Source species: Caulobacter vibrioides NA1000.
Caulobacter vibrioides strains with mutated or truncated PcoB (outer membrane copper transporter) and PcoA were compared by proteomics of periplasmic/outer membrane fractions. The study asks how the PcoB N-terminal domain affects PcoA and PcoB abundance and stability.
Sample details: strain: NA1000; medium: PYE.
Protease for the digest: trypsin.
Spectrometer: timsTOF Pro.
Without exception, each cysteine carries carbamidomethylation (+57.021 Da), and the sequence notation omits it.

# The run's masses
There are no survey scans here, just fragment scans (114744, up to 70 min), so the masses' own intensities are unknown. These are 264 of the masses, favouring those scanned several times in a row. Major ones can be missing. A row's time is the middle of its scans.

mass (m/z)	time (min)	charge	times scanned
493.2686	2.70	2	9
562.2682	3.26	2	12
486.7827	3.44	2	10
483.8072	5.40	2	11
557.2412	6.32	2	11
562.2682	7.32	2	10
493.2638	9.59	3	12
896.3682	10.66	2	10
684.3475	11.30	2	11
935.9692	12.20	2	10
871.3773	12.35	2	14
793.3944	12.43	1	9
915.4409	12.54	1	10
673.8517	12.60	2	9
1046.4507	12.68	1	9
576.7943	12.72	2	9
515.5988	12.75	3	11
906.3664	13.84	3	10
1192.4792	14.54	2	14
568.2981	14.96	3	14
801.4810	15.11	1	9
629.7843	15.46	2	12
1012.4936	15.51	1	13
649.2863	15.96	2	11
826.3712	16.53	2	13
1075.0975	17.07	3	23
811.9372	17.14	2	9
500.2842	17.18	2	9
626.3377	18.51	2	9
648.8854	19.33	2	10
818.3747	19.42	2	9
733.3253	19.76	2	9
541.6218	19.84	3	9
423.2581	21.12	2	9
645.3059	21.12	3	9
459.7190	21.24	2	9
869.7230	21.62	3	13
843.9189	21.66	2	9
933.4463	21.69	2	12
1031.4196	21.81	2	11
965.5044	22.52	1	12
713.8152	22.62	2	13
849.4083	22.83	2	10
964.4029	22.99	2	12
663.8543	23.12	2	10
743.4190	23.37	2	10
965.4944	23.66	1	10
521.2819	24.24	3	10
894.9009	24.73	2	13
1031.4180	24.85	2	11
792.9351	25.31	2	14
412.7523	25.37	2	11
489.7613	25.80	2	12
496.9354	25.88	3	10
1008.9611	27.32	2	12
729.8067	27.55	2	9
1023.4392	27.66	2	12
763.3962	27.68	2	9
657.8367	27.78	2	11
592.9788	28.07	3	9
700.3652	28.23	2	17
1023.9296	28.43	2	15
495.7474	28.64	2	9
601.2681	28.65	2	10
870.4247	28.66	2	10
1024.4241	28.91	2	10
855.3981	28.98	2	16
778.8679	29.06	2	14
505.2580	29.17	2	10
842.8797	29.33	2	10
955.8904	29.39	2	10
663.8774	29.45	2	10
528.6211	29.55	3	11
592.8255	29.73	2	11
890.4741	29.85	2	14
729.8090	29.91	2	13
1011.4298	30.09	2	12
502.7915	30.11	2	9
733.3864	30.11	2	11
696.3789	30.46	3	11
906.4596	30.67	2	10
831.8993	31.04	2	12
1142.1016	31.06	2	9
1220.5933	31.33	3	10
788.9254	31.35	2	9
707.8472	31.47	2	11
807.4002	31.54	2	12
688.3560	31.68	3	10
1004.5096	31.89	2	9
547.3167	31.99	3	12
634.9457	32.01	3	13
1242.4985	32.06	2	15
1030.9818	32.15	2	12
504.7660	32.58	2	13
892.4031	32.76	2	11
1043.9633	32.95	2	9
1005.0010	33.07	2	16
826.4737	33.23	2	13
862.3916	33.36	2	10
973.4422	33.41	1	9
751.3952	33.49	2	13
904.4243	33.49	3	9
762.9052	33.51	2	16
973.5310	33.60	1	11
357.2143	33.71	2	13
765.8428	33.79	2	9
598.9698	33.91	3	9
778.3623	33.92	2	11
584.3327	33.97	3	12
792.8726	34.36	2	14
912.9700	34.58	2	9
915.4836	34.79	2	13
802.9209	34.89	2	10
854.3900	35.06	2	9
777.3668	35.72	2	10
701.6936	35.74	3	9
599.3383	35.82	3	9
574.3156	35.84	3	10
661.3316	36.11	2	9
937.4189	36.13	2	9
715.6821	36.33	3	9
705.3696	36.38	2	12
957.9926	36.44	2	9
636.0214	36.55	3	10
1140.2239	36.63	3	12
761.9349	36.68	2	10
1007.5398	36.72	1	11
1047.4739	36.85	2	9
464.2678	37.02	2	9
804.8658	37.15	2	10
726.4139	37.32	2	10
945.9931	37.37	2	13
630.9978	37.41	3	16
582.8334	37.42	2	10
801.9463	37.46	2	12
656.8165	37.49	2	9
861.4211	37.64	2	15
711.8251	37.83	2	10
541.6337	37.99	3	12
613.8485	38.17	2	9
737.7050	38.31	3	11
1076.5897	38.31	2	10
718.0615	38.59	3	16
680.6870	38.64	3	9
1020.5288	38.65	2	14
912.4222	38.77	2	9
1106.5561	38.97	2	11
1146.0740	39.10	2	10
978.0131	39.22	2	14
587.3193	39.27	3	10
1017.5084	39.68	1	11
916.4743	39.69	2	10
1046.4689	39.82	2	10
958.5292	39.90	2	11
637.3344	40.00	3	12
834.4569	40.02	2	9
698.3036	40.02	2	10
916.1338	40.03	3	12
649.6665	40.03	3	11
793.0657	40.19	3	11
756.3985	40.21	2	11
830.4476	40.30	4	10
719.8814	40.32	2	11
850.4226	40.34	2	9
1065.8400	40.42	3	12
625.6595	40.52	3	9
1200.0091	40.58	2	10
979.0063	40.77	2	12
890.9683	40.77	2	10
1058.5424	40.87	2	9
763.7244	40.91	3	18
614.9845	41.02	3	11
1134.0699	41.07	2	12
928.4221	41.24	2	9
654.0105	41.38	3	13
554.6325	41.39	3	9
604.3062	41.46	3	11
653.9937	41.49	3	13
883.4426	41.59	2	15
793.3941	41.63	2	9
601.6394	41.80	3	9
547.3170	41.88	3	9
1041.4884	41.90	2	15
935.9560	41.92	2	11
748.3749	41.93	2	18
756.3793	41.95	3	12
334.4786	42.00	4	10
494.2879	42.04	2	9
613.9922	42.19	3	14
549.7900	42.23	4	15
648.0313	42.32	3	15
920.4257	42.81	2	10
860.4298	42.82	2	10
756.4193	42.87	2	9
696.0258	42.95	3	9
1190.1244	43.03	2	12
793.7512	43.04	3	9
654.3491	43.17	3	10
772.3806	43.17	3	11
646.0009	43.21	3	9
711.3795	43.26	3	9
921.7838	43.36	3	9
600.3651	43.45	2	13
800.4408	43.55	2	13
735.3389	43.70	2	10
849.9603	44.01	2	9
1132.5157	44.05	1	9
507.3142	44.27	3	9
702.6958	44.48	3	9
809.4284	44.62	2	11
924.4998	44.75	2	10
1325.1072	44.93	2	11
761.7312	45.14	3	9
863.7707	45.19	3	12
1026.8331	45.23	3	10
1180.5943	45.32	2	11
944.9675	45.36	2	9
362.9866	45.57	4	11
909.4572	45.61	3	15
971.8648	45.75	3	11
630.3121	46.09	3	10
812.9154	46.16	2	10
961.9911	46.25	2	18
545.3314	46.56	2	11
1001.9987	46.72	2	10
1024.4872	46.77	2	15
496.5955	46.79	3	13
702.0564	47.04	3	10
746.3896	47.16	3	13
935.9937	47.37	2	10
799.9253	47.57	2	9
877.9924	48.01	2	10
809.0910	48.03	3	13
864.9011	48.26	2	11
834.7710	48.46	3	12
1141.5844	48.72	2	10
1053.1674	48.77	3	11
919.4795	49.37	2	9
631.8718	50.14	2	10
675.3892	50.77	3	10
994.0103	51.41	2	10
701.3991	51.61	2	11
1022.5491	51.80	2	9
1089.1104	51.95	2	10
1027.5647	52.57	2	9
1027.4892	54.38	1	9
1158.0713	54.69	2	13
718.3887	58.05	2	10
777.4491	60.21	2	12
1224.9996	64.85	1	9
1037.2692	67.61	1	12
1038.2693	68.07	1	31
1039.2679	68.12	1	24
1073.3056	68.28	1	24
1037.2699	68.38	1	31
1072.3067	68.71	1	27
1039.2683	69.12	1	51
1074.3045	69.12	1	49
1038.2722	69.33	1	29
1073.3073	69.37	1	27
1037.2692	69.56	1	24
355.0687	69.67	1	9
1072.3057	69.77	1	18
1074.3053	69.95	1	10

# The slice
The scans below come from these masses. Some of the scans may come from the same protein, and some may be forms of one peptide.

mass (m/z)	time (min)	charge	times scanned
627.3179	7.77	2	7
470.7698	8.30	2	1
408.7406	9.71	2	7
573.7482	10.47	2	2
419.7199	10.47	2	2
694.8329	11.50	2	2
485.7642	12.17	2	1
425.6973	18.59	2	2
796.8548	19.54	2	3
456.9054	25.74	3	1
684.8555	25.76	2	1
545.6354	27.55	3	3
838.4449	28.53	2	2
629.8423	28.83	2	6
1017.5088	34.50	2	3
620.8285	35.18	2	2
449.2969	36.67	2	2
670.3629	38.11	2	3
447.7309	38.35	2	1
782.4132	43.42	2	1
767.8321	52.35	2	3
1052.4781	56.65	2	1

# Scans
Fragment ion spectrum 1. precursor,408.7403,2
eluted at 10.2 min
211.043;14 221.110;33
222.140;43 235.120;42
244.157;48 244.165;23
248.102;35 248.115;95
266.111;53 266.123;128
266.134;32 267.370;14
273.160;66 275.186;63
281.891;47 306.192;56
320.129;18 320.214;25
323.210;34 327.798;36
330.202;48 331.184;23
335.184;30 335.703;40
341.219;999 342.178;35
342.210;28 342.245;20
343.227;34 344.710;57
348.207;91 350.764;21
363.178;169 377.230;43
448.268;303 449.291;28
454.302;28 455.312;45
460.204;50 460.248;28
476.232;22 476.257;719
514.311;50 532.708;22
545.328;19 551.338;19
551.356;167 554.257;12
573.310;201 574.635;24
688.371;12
Identified fragments: nothing assigned
Leading candidate: unidentified

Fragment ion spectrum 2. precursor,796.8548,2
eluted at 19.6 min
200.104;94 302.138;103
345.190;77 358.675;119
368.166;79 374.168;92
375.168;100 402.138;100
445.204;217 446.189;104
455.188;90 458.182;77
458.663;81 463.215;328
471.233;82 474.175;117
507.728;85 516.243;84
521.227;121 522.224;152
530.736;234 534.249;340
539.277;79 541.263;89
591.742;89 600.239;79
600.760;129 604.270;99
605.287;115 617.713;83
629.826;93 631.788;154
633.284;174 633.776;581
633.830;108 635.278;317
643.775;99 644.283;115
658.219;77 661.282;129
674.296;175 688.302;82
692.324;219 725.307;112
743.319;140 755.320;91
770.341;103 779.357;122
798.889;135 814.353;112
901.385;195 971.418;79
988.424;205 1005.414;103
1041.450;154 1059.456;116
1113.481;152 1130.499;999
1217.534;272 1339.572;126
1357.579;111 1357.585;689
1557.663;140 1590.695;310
Identified fragments: y(5)+ 463.215 | y(6)+ 534.249 | y(7)+ 605.287 | y(8)+ 692.324 | y(9)+ 779.357 | y(15)+ 1339.572 | b(6)+ 541.263 | b(8)+ 743.319 | b(9)+ 814.353 | b(10)+ 901.385 | b(11)+ 988.424 | b(12)+ 1059.456 | b(13)+ 1130.499 | b(14)+ 1217.534 | y(2)-H2O+ 200.104 | y(5)-H2O+ 445.204 | y(5)-NH3+ 446.189 | y(6)-H2O+ 516.243 | b(8)-H2O+ 725.307 | b(12)-H2O+ 1041.450 | b(16)-H2O+ 1357.585 | internal SSAQ 374.168
Leading candidate: GPVSEADSASSAASSAQA
Conf.: 0.99
Source protein: Nucleoside permease (CCNA_01700, A0A0H3C775)

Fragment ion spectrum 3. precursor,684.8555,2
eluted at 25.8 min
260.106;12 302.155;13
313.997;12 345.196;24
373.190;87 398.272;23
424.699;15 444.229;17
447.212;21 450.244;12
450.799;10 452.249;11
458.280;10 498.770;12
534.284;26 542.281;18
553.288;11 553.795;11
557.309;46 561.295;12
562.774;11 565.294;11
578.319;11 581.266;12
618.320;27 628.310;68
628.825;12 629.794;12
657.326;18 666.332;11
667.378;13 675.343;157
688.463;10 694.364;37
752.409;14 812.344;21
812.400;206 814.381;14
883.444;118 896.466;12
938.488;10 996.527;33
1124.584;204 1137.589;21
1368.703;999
Identified fragments: y(5)+ 561.295 | y(6)+ 618.320 | y(7)+ 675.343 | y(8)+ 812.400 | y(9)+ 883.444 | y(10)+ 996.527 | y(10)++ 498.770 | y(11)++ 534.284 | y(12)+ 1124.584 | y(13)++ 628.310 | b(3)+ 302.155 | b(4)+ 373.190 | b(6)+ 557.309 | b(7)+ 694.364 | b(12)+ 1137.589 | y(7)-H2O+ 657.326 | y(12)-H2O++ 553.795 | a(4)+ 345.196 | precursor+ 1368.703 | internal MGA 260.106
Leading candidate: LMGALAHGGTLDGR
Conf.: 0.99
Source protein: Beta-lactamase class C family protein (CCNA_00255, A0A0H3C4U3)

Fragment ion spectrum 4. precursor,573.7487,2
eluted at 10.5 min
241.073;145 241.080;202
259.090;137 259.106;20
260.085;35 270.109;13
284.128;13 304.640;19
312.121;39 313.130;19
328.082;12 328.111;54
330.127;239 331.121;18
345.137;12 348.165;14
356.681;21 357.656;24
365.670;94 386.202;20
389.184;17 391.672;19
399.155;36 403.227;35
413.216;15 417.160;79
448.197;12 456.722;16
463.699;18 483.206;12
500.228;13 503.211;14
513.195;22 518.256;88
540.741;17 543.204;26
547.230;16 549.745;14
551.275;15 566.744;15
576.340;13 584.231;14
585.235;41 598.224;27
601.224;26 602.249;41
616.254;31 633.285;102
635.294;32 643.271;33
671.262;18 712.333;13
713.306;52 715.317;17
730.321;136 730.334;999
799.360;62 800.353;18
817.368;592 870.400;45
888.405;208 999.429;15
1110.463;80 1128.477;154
Identified fragments: y(4)+ 403.227 | y(5)+ 518.256 | y(6)+ 633.285 | y(7)+ 730.334 | y(7)++ 365.670 | y(8)+ 817.368 | y(9)+ 888.405 | b(2)+ 259.090 | b(3)+ 330.127 | b(4)+ 417.160 | y(4)-NH3+ 386.202 | y(6)-NH3+ 616.254 | y(7)-H2O+ 712.333 | y(7)-NH3+ 713.306 | y(8)-H2O+ 799.360 | y(9)-H2O+ 870.400 | y(10)-H2O+ 999.429 | y(10)-H2O++ 500.228 | b(2)-H2O+ 241.080 | b(3)-H2O+ 312.121 | b(4)-H2O+ 399.155 | internal PDD 328.111 | internal PDDQG 513.195 | internal PDDQGA 584.231
Leading candidate: (ac)-SEASPDDQGAK
Conf.: 0.99
Source protein: Inner membrane-spanning protein YciB (yciB, A0A0H3CE37)

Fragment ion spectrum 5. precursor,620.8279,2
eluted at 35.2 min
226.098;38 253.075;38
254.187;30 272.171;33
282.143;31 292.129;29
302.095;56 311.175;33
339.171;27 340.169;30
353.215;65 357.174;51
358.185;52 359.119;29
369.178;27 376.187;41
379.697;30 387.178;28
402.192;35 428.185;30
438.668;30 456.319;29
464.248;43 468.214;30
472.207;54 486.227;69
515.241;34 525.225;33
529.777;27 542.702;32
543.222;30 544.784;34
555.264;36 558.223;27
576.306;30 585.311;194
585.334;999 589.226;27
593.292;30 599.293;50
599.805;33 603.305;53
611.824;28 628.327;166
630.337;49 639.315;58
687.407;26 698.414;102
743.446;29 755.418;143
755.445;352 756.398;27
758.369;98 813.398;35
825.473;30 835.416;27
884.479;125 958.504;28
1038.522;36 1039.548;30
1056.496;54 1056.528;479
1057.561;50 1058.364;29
Identified fragments: y(5)+ 585.334 | y(6)+ 698.414 | y(7)+ 755.445 | y(8)+ 884.479 | y(10)+ 1056.528 | y(11)++ 585.311 | b(4)+ 357.174 | b(5)+ 486.227 | y(10)-H2O+ 1038.522 | y(11)-H2O++ 576.306 | b(4)-H2O+ 339.171 | b(5)-H2O+ 468.214 | b(6)-H2O+ 525.225 | precursor-H2O++ 611.824 | internal GDE 302.095 | internal GDEG 359.119
Leading candidate: ALGDEGIPELAR
Conf.: 0.99
Source protein: Membrane spanning protein (CCNA_00312, A0A0H3C508)

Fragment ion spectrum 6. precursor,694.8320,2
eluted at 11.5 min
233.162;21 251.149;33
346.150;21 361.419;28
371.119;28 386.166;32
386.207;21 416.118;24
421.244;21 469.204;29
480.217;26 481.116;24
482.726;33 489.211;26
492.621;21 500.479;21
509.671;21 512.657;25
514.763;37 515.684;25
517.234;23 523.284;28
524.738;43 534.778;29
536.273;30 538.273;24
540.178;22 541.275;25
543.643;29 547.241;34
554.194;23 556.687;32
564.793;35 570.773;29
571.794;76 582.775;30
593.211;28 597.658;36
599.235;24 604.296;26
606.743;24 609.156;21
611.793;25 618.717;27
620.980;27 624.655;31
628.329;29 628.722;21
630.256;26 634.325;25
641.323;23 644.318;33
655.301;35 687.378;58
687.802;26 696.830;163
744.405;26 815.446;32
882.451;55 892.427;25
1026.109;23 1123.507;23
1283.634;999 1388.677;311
Identified fragments: nothing assigned
Leading candidate: no peptide assigned

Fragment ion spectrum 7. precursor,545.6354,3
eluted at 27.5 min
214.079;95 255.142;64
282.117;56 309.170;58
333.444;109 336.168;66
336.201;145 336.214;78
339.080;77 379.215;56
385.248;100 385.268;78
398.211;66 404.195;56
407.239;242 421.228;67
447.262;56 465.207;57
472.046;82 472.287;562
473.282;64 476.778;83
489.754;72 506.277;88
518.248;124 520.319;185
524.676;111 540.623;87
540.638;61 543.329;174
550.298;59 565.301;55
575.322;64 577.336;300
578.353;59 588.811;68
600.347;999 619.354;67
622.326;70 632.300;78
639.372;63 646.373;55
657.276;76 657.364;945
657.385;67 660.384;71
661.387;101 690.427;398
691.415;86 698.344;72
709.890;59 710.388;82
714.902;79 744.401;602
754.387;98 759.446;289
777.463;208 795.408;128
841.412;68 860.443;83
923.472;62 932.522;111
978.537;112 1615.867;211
Identified fragments: y(4)+ 472.287 | y(5)+ 543.329 | y(6)+ 600.347 | y(7)+ 657.364 | y(8)+ 744.401 | b(3)+ 336.201 | b(4)+ 407.239 | b(5)+ 520.319 | b(6)+ 577.336 | b(7)+ 690.427 | b(8)+ 777.463 | b(10)+ 978.537 | y(2)-NH3+ 255.142 | y(9)-NH3+ 841.412 | y(15)-H2O++ 709.890 | b(8)-H2O+ 759.446 | y(15)-H2O++ isotope 710.388
Leading candidate: VVHAIGLSNSGGASIPR
Conf.: 0.99
Source protein: Membrane spanning protein (CCNA_00312, A0A0H3C508)

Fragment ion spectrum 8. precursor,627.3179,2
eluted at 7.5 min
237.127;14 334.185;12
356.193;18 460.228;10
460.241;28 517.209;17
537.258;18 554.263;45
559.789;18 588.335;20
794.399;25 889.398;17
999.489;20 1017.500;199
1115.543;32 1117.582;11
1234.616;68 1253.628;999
Identified fragments: y(4)+ 460.241 | y(5)+ 588.335 | y(8)+ 1017.500 | b(4)+ 537.258 | b(6)+ 794.399 | b(9)++ 554.263 | y(8)-H2O+ 999.489 | precursor+ 1253.628
Leading candidate: HVHYEKPSEK
Conf.: 0.99
Source protein: Small ribosomal subunit protein bS21 (rpsU, Q9A3A7)

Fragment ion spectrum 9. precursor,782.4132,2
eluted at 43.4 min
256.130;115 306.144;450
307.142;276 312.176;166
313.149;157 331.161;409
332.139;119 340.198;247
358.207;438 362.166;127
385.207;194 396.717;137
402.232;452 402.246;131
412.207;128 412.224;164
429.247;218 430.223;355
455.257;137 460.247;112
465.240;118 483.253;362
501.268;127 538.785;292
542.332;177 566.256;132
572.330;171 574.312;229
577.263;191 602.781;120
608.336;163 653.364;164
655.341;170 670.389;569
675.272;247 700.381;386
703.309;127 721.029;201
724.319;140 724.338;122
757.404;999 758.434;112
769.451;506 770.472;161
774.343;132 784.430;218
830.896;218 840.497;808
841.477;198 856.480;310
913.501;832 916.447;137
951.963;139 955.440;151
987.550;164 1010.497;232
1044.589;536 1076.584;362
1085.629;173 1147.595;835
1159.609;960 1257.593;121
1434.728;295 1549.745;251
Identified fragments: y(3)+ 358.207 | y(4)+ 429.247 | y(5)+ 542.332 | y(6)+ 670.389 | y(7)+ 769.451 | y(8)+ 840.497 | y(9)+ 987.550 | y(10)+ 1044.589 | y(11)+ 1159.609 | b(3)+ 306.144 | b(6)+ 577.263 | b(7)+ 724.338 | y(3)-H2O+ 340.198 | y(4)-NH3+ 412.224 | y(6)-NH3+ 653.364
Leading candidate: SAFVDGFAVQIANPK
Conf.: 0.99
Source protein: Amino acid efflux permease (CCNA_00125, A0A0H3C614)

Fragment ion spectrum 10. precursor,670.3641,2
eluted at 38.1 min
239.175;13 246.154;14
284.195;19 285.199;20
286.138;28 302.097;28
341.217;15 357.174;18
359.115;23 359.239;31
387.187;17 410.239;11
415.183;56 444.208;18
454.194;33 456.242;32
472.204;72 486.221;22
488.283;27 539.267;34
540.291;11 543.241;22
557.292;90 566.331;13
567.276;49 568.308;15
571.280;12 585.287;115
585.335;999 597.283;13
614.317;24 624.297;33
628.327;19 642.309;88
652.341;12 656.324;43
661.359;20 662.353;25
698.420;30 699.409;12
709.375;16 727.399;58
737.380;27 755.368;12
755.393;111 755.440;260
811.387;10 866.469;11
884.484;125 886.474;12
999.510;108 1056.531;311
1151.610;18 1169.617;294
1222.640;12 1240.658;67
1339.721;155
Relative to scan 5, the neutral mass is about 99.07 Da heavier. Recurring here: that scan's y(5)+, y(6)+, y(7)+, y(8)+ and y(10)+. Moved by the same mass: scan 5's b(4)+ to 456.242 (b(5)+ here), b(5)+ to 585.287 (b(6)+ here).
Identified fragments: y(2)+ 246.154 | y(3)+ 359.239 | y(4)+ 488.283 | y(5)+ 585.335 | y(6)+ 698.420 | y(7)+ 755.440 | y(8)+ 884.484 | y(9)+ 999.510 | y(10)+ 1056.531 | y(11)+ 1169.617 | y(12)+ 1240.658 | b(3)+ 284.195 | b(4)+ 341.217 | b(5)+ 456.242 | b(6)+ 585.287 | b(7)+ 642.309 | b(8)+ 755.393 | y(5)-NH3+ 568.308 | y(8)-H2O+ 866.469 | y(11)-H2O+ 1151.610 | y(12)-H2O+ 1222.640 | b(6)-H2O+ 567.276 | b(7)-H2O+ 624.297 | b(8)-H2O+ 737.380 | a(6)+ 557.292 | a(7)+ 614.317 | a(8)+ 727.399 | precursor-H2O++ 661.359 | precursor+ 1339.721 | internal LGD 286.138 | internal GDE 302.097 | internal ALGD 357.174 | internal LGDE 415.183
Leading candidate: VALGDEGIPELAR
Conf.: 0.99
Source protein: Membrane spanning protein (CCNA_00312, A0A0H3C508)

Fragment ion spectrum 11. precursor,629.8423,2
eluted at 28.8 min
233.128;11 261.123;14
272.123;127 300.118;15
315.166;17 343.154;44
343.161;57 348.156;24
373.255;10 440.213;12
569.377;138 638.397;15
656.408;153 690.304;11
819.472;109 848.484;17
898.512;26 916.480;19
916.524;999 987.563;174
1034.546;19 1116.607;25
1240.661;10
Identified fragments: y(3)+ 373.255 | y(5)+ 569.377 | y(6)+ 656.408 | y(7)+ 819.472 | y(8)+ 916.524 | y(9)+ 987.563 | y(10)+ 1116.607 | b(3)+ 272.123 | b(4)+ 343.161 | b(5)+ 440.213 | b(7)+ 690.304 | y(6)-H2O+ 638.397 | y(8)-H2O+ 898.512 | a(4)+ 315.166 | internal PY-CO 233.128 | internal PY 261.123 | internal PYS 348.156
Leading candidate: AAEAPYSPVVVR
Conf.: 0.99
Source protein: Uncharacterized protein (CCNA_00519, A0A0H3C615)

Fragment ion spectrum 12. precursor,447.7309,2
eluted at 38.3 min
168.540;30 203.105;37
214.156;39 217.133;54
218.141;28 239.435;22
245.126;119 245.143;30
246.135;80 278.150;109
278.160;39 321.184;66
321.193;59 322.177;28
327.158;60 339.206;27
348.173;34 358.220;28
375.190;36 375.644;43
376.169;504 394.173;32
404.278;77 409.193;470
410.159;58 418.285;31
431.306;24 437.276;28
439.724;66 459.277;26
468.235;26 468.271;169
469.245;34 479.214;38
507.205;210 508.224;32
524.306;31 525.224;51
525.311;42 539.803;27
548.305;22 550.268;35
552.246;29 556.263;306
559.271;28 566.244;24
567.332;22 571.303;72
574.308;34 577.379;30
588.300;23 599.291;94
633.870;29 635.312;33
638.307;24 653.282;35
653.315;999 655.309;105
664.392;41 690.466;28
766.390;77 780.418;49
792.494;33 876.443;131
Identified fragments: y(2)+ 278.150 | y(3)+ 409.193 | y(4)+ 556.263 | y(5)+ 653.315 | y(5)++ 327.158 | y(6)+ 766.390 | b(3)+ 339.206 | y(6)-NH3++ 375.190 | b(3)-H2O+ 321.193 | b(3)-NH3+ 322.177 | b(4)-NH3+ 469.245 | b(5)-H2O+ 599.291 | a(2)+ 214.156 | internal PF-CO 217.133 | internal PF 245.126 | internal PFM 376.169 | internal PFMM 507.205
Leading candidate: QLPFMMK
Conf.: 0.98
Source protein: Inner membrane-spanning protein YciB (yciB, A0A0H3CE37)

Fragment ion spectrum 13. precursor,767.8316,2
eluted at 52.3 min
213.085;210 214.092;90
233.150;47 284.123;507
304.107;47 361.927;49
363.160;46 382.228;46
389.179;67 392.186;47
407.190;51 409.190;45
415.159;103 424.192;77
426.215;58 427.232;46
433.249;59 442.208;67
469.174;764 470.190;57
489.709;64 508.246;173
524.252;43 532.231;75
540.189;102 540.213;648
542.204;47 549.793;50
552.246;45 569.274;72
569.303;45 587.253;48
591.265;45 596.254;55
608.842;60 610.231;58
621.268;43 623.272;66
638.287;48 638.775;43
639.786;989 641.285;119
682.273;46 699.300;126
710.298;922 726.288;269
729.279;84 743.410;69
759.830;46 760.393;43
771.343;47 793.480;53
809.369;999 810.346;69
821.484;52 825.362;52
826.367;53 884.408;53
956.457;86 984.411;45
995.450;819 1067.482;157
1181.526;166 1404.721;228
Identified fragments: nothing assigned
Leading candidate: unassigned

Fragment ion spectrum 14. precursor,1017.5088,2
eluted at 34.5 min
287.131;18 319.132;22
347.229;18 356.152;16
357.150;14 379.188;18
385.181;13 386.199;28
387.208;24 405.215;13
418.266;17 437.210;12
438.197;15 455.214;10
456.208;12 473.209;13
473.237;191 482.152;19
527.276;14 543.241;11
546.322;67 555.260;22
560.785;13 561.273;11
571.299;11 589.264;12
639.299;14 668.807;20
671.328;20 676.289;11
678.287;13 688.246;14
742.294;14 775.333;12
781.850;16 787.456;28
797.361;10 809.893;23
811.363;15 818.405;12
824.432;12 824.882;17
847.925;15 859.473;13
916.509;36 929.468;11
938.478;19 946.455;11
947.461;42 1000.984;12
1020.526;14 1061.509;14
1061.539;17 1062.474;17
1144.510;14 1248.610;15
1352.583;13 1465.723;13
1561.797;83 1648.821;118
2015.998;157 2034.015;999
Identified fragments: y(3)+ 347.229 | y(4)+ 418.266 | y(5)+ 546.322 | y(7)+ 787.456 | y(8)+ 916.509 | y(14)+ 1561.797 | y(15)+ 1648.821 | y(17)++ 938.478 | b(3)+ 287.131 | b(4)+ 386.199 | b(5)+ 473.237 | b(7)+ 671.328 | b(8)+ 818.405 | b(9)+ 946.455 | b(10)+ 1061.509 | y(17)-H2O++ 929.468 | b(5)-NH3+ 456.208 | precursor+ 2034.015 | internal PTFQN(deam) 589.264
Leading candidate: ASQVSPTFQN(deam)GEQIQASLK
Conf.: 0.90
Next best: ASQVSPTFQ(deam)NGEQIQASLK - 0.10
Source protein: Uncharacterized protein (CCNA_00519, A0A0H3C615)

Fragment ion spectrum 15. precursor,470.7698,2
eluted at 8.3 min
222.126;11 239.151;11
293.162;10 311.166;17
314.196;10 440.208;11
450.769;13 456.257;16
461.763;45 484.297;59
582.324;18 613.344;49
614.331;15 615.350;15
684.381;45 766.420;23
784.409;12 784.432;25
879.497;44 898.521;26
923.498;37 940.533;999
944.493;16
Identified fragments: b(3)+ 311.166 | b(4)+ 440.208 | b(7)+ 766.420 | y(2)-NH3+ 314.196 | y(4)-NH3+ 484.297 | y(5)-NH3+ 613.344 | y(6)-NH3+ 684.381 | b(2)-H2O+ 222.126 | b(3)-H2O+ 293.162 | precursor-H2O++ 461.763 | precursor+ 940.533
Leading candidate: (pyro)-QKAEAVRR
Conf.: 0.85
Source protein: Small ribosomal subunit protein bS21 (rpsU, Q9A3A7)

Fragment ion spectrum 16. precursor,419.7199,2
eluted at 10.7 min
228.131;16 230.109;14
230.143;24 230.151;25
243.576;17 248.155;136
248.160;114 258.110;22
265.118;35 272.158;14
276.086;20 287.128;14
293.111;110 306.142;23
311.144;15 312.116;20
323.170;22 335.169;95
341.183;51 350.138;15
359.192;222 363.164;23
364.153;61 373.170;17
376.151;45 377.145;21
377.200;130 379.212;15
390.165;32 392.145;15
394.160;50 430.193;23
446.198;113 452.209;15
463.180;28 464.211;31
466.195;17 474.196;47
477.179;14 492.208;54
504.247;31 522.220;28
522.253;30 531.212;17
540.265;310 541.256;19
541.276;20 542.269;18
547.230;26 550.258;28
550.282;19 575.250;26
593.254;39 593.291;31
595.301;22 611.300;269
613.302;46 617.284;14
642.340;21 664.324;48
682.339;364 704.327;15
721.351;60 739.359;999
Identified fragments: y(2)+ 248.160 | y(3)+ 377.200 | y(4)+ 540.265 | y(5)+ 611.300 | y(6)+ 682.339 | y(7)+ 739.359 | b(3)+ 228.131 | y(2)-H2O+ 230.151 | y(3)-H2O+ 359.192 | y(4)-H2O+ 522.253 | y(5)-H2O+ 593.291 | y(6)-H2O+ 664.324 | y(7)-H2O+ 721.351 | internal YE-CO 265.118 | internal YE 293.111 | internal AAY 306.142 | internal GAAY 363.164 | internal YET-H2O 376.151 | internal YET 394.160
Leading candidate: VGAAYETK
Conf.: 0.99
Source protein: Uncharacterized protein (CCNA_00519, A0A0H3C615)

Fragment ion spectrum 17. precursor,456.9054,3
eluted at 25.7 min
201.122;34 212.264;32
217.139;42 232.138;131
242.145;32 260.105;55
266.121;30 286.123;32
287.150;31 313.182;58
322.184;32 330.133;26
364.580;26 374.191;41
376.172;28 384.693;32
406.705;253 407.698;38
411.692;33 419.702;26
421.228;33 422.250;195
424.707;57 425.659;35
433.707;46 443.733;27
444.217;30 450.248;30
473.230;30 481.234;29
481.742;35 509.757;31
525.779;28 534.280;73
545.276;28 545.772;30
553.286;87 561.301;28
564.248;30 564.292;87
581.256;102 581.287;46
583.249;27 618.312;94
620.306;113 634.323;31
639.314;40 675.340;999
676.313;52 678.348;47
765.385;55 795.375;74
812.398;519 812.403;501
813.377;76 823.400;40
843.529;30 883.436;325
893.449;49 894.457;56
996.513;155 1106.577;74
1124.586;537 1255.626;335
Same neutral mass as scan 3, in a different charge state and at about the same time. Recurring here: scan 3's y(5)+, y(6)+, y(7)+, y(8)+, y(9)+, y(10)+, y(11)++ and y(12)+.
Identified fragments: y(2)+ 232.138 | y(5)+ 561.301 | y(6)+ 618.312 | y(7)+ 675.340 | y(8)+ 812.403 | y(8)++ 406.705 | y(9)+ 883.436 | y(10)+ 996.513 | y(11)++ 534.280 | y(12)+ 1124.586 | y(13)+ 1255.626 | y(8)-NH3+ 795.375 | y(9)-NH3++ 433.707 | y(11)-NH3++ 525.779 | y(12)-H2O+ 1106.577 | a(2)+ 217.139 | internal MGA 260.105 | internal LAH 322.184
Leading candidate: LMGALAHGGTLDGR
Conf.: 0.99
Source protein: Beta-lactamase class C family protein (CCNA_00255, A0A0H3C4U3)

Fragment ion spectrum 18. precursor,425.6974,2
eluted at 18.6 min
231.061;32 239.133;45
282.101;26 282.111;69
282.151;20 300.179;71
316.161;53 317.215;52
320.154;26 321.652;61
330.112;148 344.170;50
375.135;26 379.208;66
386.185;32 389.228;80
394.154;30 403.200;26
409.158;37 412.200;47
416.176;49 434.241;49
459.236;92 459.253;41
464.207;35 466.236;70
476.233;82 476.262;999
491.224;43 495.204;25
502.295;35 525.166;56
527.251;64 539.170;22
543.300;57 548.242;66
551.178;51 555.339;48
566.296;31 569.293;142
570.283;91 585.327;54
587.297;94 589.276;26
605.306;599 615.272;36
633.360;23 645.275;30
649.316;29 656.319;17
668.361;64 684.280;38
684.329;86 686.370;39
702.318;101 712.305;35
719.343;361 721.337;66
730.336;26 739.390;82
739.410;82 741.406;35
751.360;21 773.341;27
Identified fragments: y(3)+ 379.208 | y(4)+ 476.262 | y(5)+ 605.306 | y(6)+ 719.343 | b(3)+ 375.135 | y(4)-NH3+ 459.236 | y(5)-H2O+ 587.297 | y(6)-NH3+ 702.318
Leading candidate: MNEPGFR
Conf.: 0.95
Source protein: Amino acid efflux permease (CCNA_00125, A0A0H3C614)

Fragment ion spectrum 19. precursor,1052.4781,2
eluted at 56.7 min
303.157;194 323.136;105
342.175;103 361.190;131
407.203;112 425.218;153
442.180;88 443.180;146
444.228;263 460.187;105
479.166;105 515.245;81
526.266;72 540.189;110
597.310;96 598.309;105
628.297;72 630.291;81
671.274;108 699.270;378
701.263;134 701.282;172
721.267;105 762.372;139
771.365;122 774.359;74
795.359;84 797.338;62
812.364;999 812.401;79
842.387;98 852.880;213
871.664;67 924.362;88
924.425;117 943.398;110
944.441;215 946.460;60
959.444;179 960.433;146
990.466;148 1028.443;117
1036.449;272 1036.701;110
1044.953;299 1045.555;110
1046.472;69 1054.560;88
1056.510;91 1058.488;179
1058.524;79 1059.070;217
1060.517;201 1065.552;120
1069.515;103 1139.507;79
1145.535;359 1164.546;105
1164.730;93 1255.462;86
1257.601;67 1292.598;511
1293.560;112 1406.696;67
Identified fragments: y(3)+ 425.218 | y(4)+ 526.266 | y(5)+ 597.310 | y(8)+ 944.441 | y(9)+ 1058.488 | y(10)+ 1145.535 | y(11)+ 1292.598 | b(6)+ 699.270 | b(7)+ 812.364 | b(8)+ 959.444 | b(9)+ 1046.472 | b(9)-H2O+ 1028.443 | internal NNI 342.175
Leading candidate: (pyro)-QEMVNNIFSNPSYATMFK
Conf.: 0.90
Source protein: Uncharacterized protein (CCNA_00519, A0A0H3C615)

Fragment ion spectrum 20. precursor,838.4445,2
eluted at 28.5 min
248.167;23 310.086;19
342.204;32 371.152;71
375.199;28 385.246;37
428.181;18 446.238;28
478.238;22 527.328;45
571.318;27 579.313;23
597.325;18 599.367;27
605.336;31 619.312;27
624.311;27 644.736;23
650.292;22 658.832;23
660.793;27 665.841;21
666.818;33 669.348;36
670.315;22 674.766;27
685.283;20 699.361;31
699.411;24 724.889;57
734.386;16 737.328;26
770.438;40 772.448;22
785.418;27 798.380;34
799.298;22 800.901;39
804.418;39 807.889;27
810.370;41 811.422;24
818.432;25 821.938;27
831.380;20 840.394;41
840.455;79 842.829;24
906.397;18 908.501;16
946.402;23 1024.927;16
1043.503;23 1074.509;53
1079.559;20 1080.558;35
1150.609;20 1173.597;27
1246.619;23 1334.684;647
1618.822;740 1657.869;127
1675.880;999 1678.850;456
Identified fragments: y(5)+ 527.328 | y(7)+ 699.411 | y(8)+ 770.438 | y(11)+ 1079.559 | y(12)+ 1150.609 | y(13)++ 619.312 | y(14)+ 1334.684 | b(3)+ 342.204 | b(6)+ 597.325 | b(13)+ 1246.619 | y(14)-H2O++ 658.832 | b(6)-H2O+ 579.313 | precursor+ 1675.880
Leading candidate: VEIPSAN(deam)GHATAPALAR
Conf.: 0.70
Source protein: Beta-lactamase class C family protein (CCNA_00255, A0A0H3C4U3), if the peptide is right

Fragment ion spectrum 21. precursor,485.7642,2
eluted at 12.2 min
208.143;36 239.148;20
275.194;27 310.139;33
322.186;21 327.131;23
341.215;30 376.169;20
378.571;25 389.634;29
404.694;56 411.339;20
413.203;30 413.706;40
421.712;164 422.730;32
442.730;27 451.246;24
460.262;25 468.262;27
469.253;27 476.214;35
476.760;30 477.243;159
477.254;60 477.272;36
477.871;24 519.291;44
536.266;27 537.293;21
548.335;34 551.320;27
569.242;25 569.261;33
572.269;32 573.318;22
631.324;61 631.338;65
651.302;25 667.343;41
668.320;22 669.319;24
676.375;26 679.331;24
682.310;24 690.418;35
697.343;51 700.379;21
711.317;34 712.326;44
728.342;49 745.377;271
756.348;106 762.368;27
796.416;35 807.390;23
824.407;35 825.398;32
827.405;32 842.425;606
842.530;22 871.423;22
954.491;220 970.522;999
Identified fragments: y(3)+ 460.262 | y(5)+ 631.338 | y(6)+ 745.377 | y(7)+ 842.425 | y(7)++ 421.712 | b(6)+ 697.343 | b(7)+ 796.416 | y(6)-NH3+ 728.342 | y(7)-NH3+ 825.398 | y(7)-NH3++ 413.203 | b(2)-H2O+ 208.143 | b(3)-H2O+ 322.186 | b(6)-H2O+ 679.331 | precursor-H2O++ 476.760 | precursor-NH3++ 477.254 | precursor+ 970.522 | internal PNNGWV 668.320
Leading candidate: KPNNGWVR
Conf.: 0.99
Source protein: Inner membrane-spanning protein YciB (yciB, A0A0H3CE37)

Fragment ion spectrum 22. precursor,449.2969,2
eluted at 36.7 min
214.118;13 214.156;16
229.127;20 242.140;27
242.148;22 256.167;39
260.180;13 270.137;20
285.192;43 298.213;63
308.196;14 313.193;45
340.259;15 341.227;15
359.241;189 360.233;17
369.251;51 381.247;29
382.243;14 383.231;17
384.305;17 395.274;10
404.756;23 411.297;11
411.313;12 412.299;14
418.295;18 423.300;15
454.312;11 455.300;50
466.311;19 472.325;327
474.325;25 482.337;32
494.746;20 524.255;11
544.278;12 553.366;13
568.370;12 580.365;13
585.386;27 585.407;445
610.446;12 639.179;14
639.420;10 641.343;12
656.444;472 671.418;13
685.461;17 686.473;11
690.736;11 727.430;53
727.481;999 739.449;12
Identified fragments: y(3)+ 359.241 | y(4)+ 472.325 | y(5)+ 585.407 | y(6)+ 656.444 | y(7)+ 727.481 | b(3)+ 242.148 | b(4)+ 313.193 | y(2)-NH3+ 229.127 | y(3)-H2O+ 341.227 | y(4)-H2O+ 454.312 | y(4)-NH3+ 455.300 | y(6)-NH3+ 639.420 | a(3)+ 214.156 | a(4)+ 285.192 | internal AAL 256.167 | internal ALL 298.213 | internal LLI 340.259 | internal AALL 369.251 | internal ALLI 411.297
Leading candidate: AVAALLIAR
Conf.: 0.99
Source protein: Beta-lactamase class C family protein (CCNA_00255, A0A0H3C4U3)

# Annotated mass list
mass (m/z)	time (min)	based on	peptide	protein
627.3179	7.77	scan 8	HVHYEKPSEK	rpsU
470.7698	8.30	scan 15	(pyro)-QKAEAVRR	rpsU
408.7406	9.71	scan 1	unknown	-
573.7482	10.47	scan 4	(ac)-SEASPDDQGAK	yciB
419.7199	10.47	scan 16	VGAAYETK	Uncharacterized protein (A0A0H3C615)
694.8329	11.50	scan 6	unknown	-
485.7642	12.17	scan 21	KPNNGWVR	yciB
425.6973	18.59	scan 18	MNEPGFR	Amino acid efflux permease (A0A0H3C614)
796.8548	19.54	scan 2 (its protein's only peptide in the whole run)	GPVSEADSASSAASSAQA	Nucleoside permease (A0A0H3C775) (rests on one peptide)
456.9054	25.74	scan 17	LMGALAHGGTLDGR	Beta-lactamase class C family protein (A0A0H3C4U3)
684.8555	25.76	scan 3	LMGALAHGGTLDGR	Beta-lactamase class C family protein (A0A0H3C4U3)
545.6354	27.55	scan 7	VVHAIGLSNSGGASIPR	Membrane spanning protein (A0A0H3C508)
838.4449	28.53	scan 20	VEIPSAN(deam)GHATAPALAR (uncertain)	Beta-lactamase class C family protein (A0A0H3C4U3), if the peptide is right
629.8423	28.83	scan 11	AAEAPYSPVVVR	Uncharacterized protein (A0A0H3C615)
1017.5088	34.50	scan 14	ASQVSPTFQN(deam)GEQIQASLK (site uncertain)	Uncharacterized protein (A0A0H3C615)
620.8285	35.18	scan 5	ALGDEGIPELAR	Membrane spanning protein (A0A0H3C508)
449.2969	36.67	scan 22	AVAALLIAR	Beta-lactamase class C family protein (A0A0H3C4U3)
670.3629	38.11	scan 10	VALGDEGIPELAR	Membrane spanning protein (A0A0H3C508)
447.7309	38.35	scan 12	QLPFMMK	yciB
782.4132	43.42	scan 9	SAFVDGFAVQIANPK	Amino acid efflux permease (A0A0H3C614)
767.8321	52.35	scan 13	unknown	-
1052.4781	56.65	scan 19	(pyro)-QEMVNNIFSNPSYATMFK	Uncharacterized protein (A0A0H3C615)

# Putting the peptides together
- Scans 3, 17 and 22: 2 peptides of Beta-lactamase class C family protein (CCNA_00255, A0A0H3C4U3). These scans cover residues 72-80 and 264-277 of its 374 residues. Scan 20 may belong here too.
- Scans 4, 12 and 21: 3 peptides of Inner membrane-spanning protein YciB (yciB, A0A0H3CE37). These scans cover residues 2-20 and 182-188 of its 206 residues.
- Scans 5, 7 and 10: 3 peptides of Membrane spanning protein (CCNA_00312, A0A0H3C508). These scans cover residues 37-49 and 93-109 of its 133 residues.
- Scans 8 and 15: 2 peptides of Small ribosomal subunit protein bS21 (rpsU, Q9A3A7). These scans cover residues 44-53 and 57-64 of its 87 residues.
- Scans 9 and 18: 2 peptides of Amino acid efflux permease (CCNA_00125, A0A0H3C614). These scans cover residues 128-142 and 194-200 of its 222 residues.
- Scans 11, 14, 16 and 19: 4 peptides of Uncharacterized protein (CCNA_00519, A0A0H3C615). These scans cover residues 66-92, 127-144 and 232-243 of its 358 residues.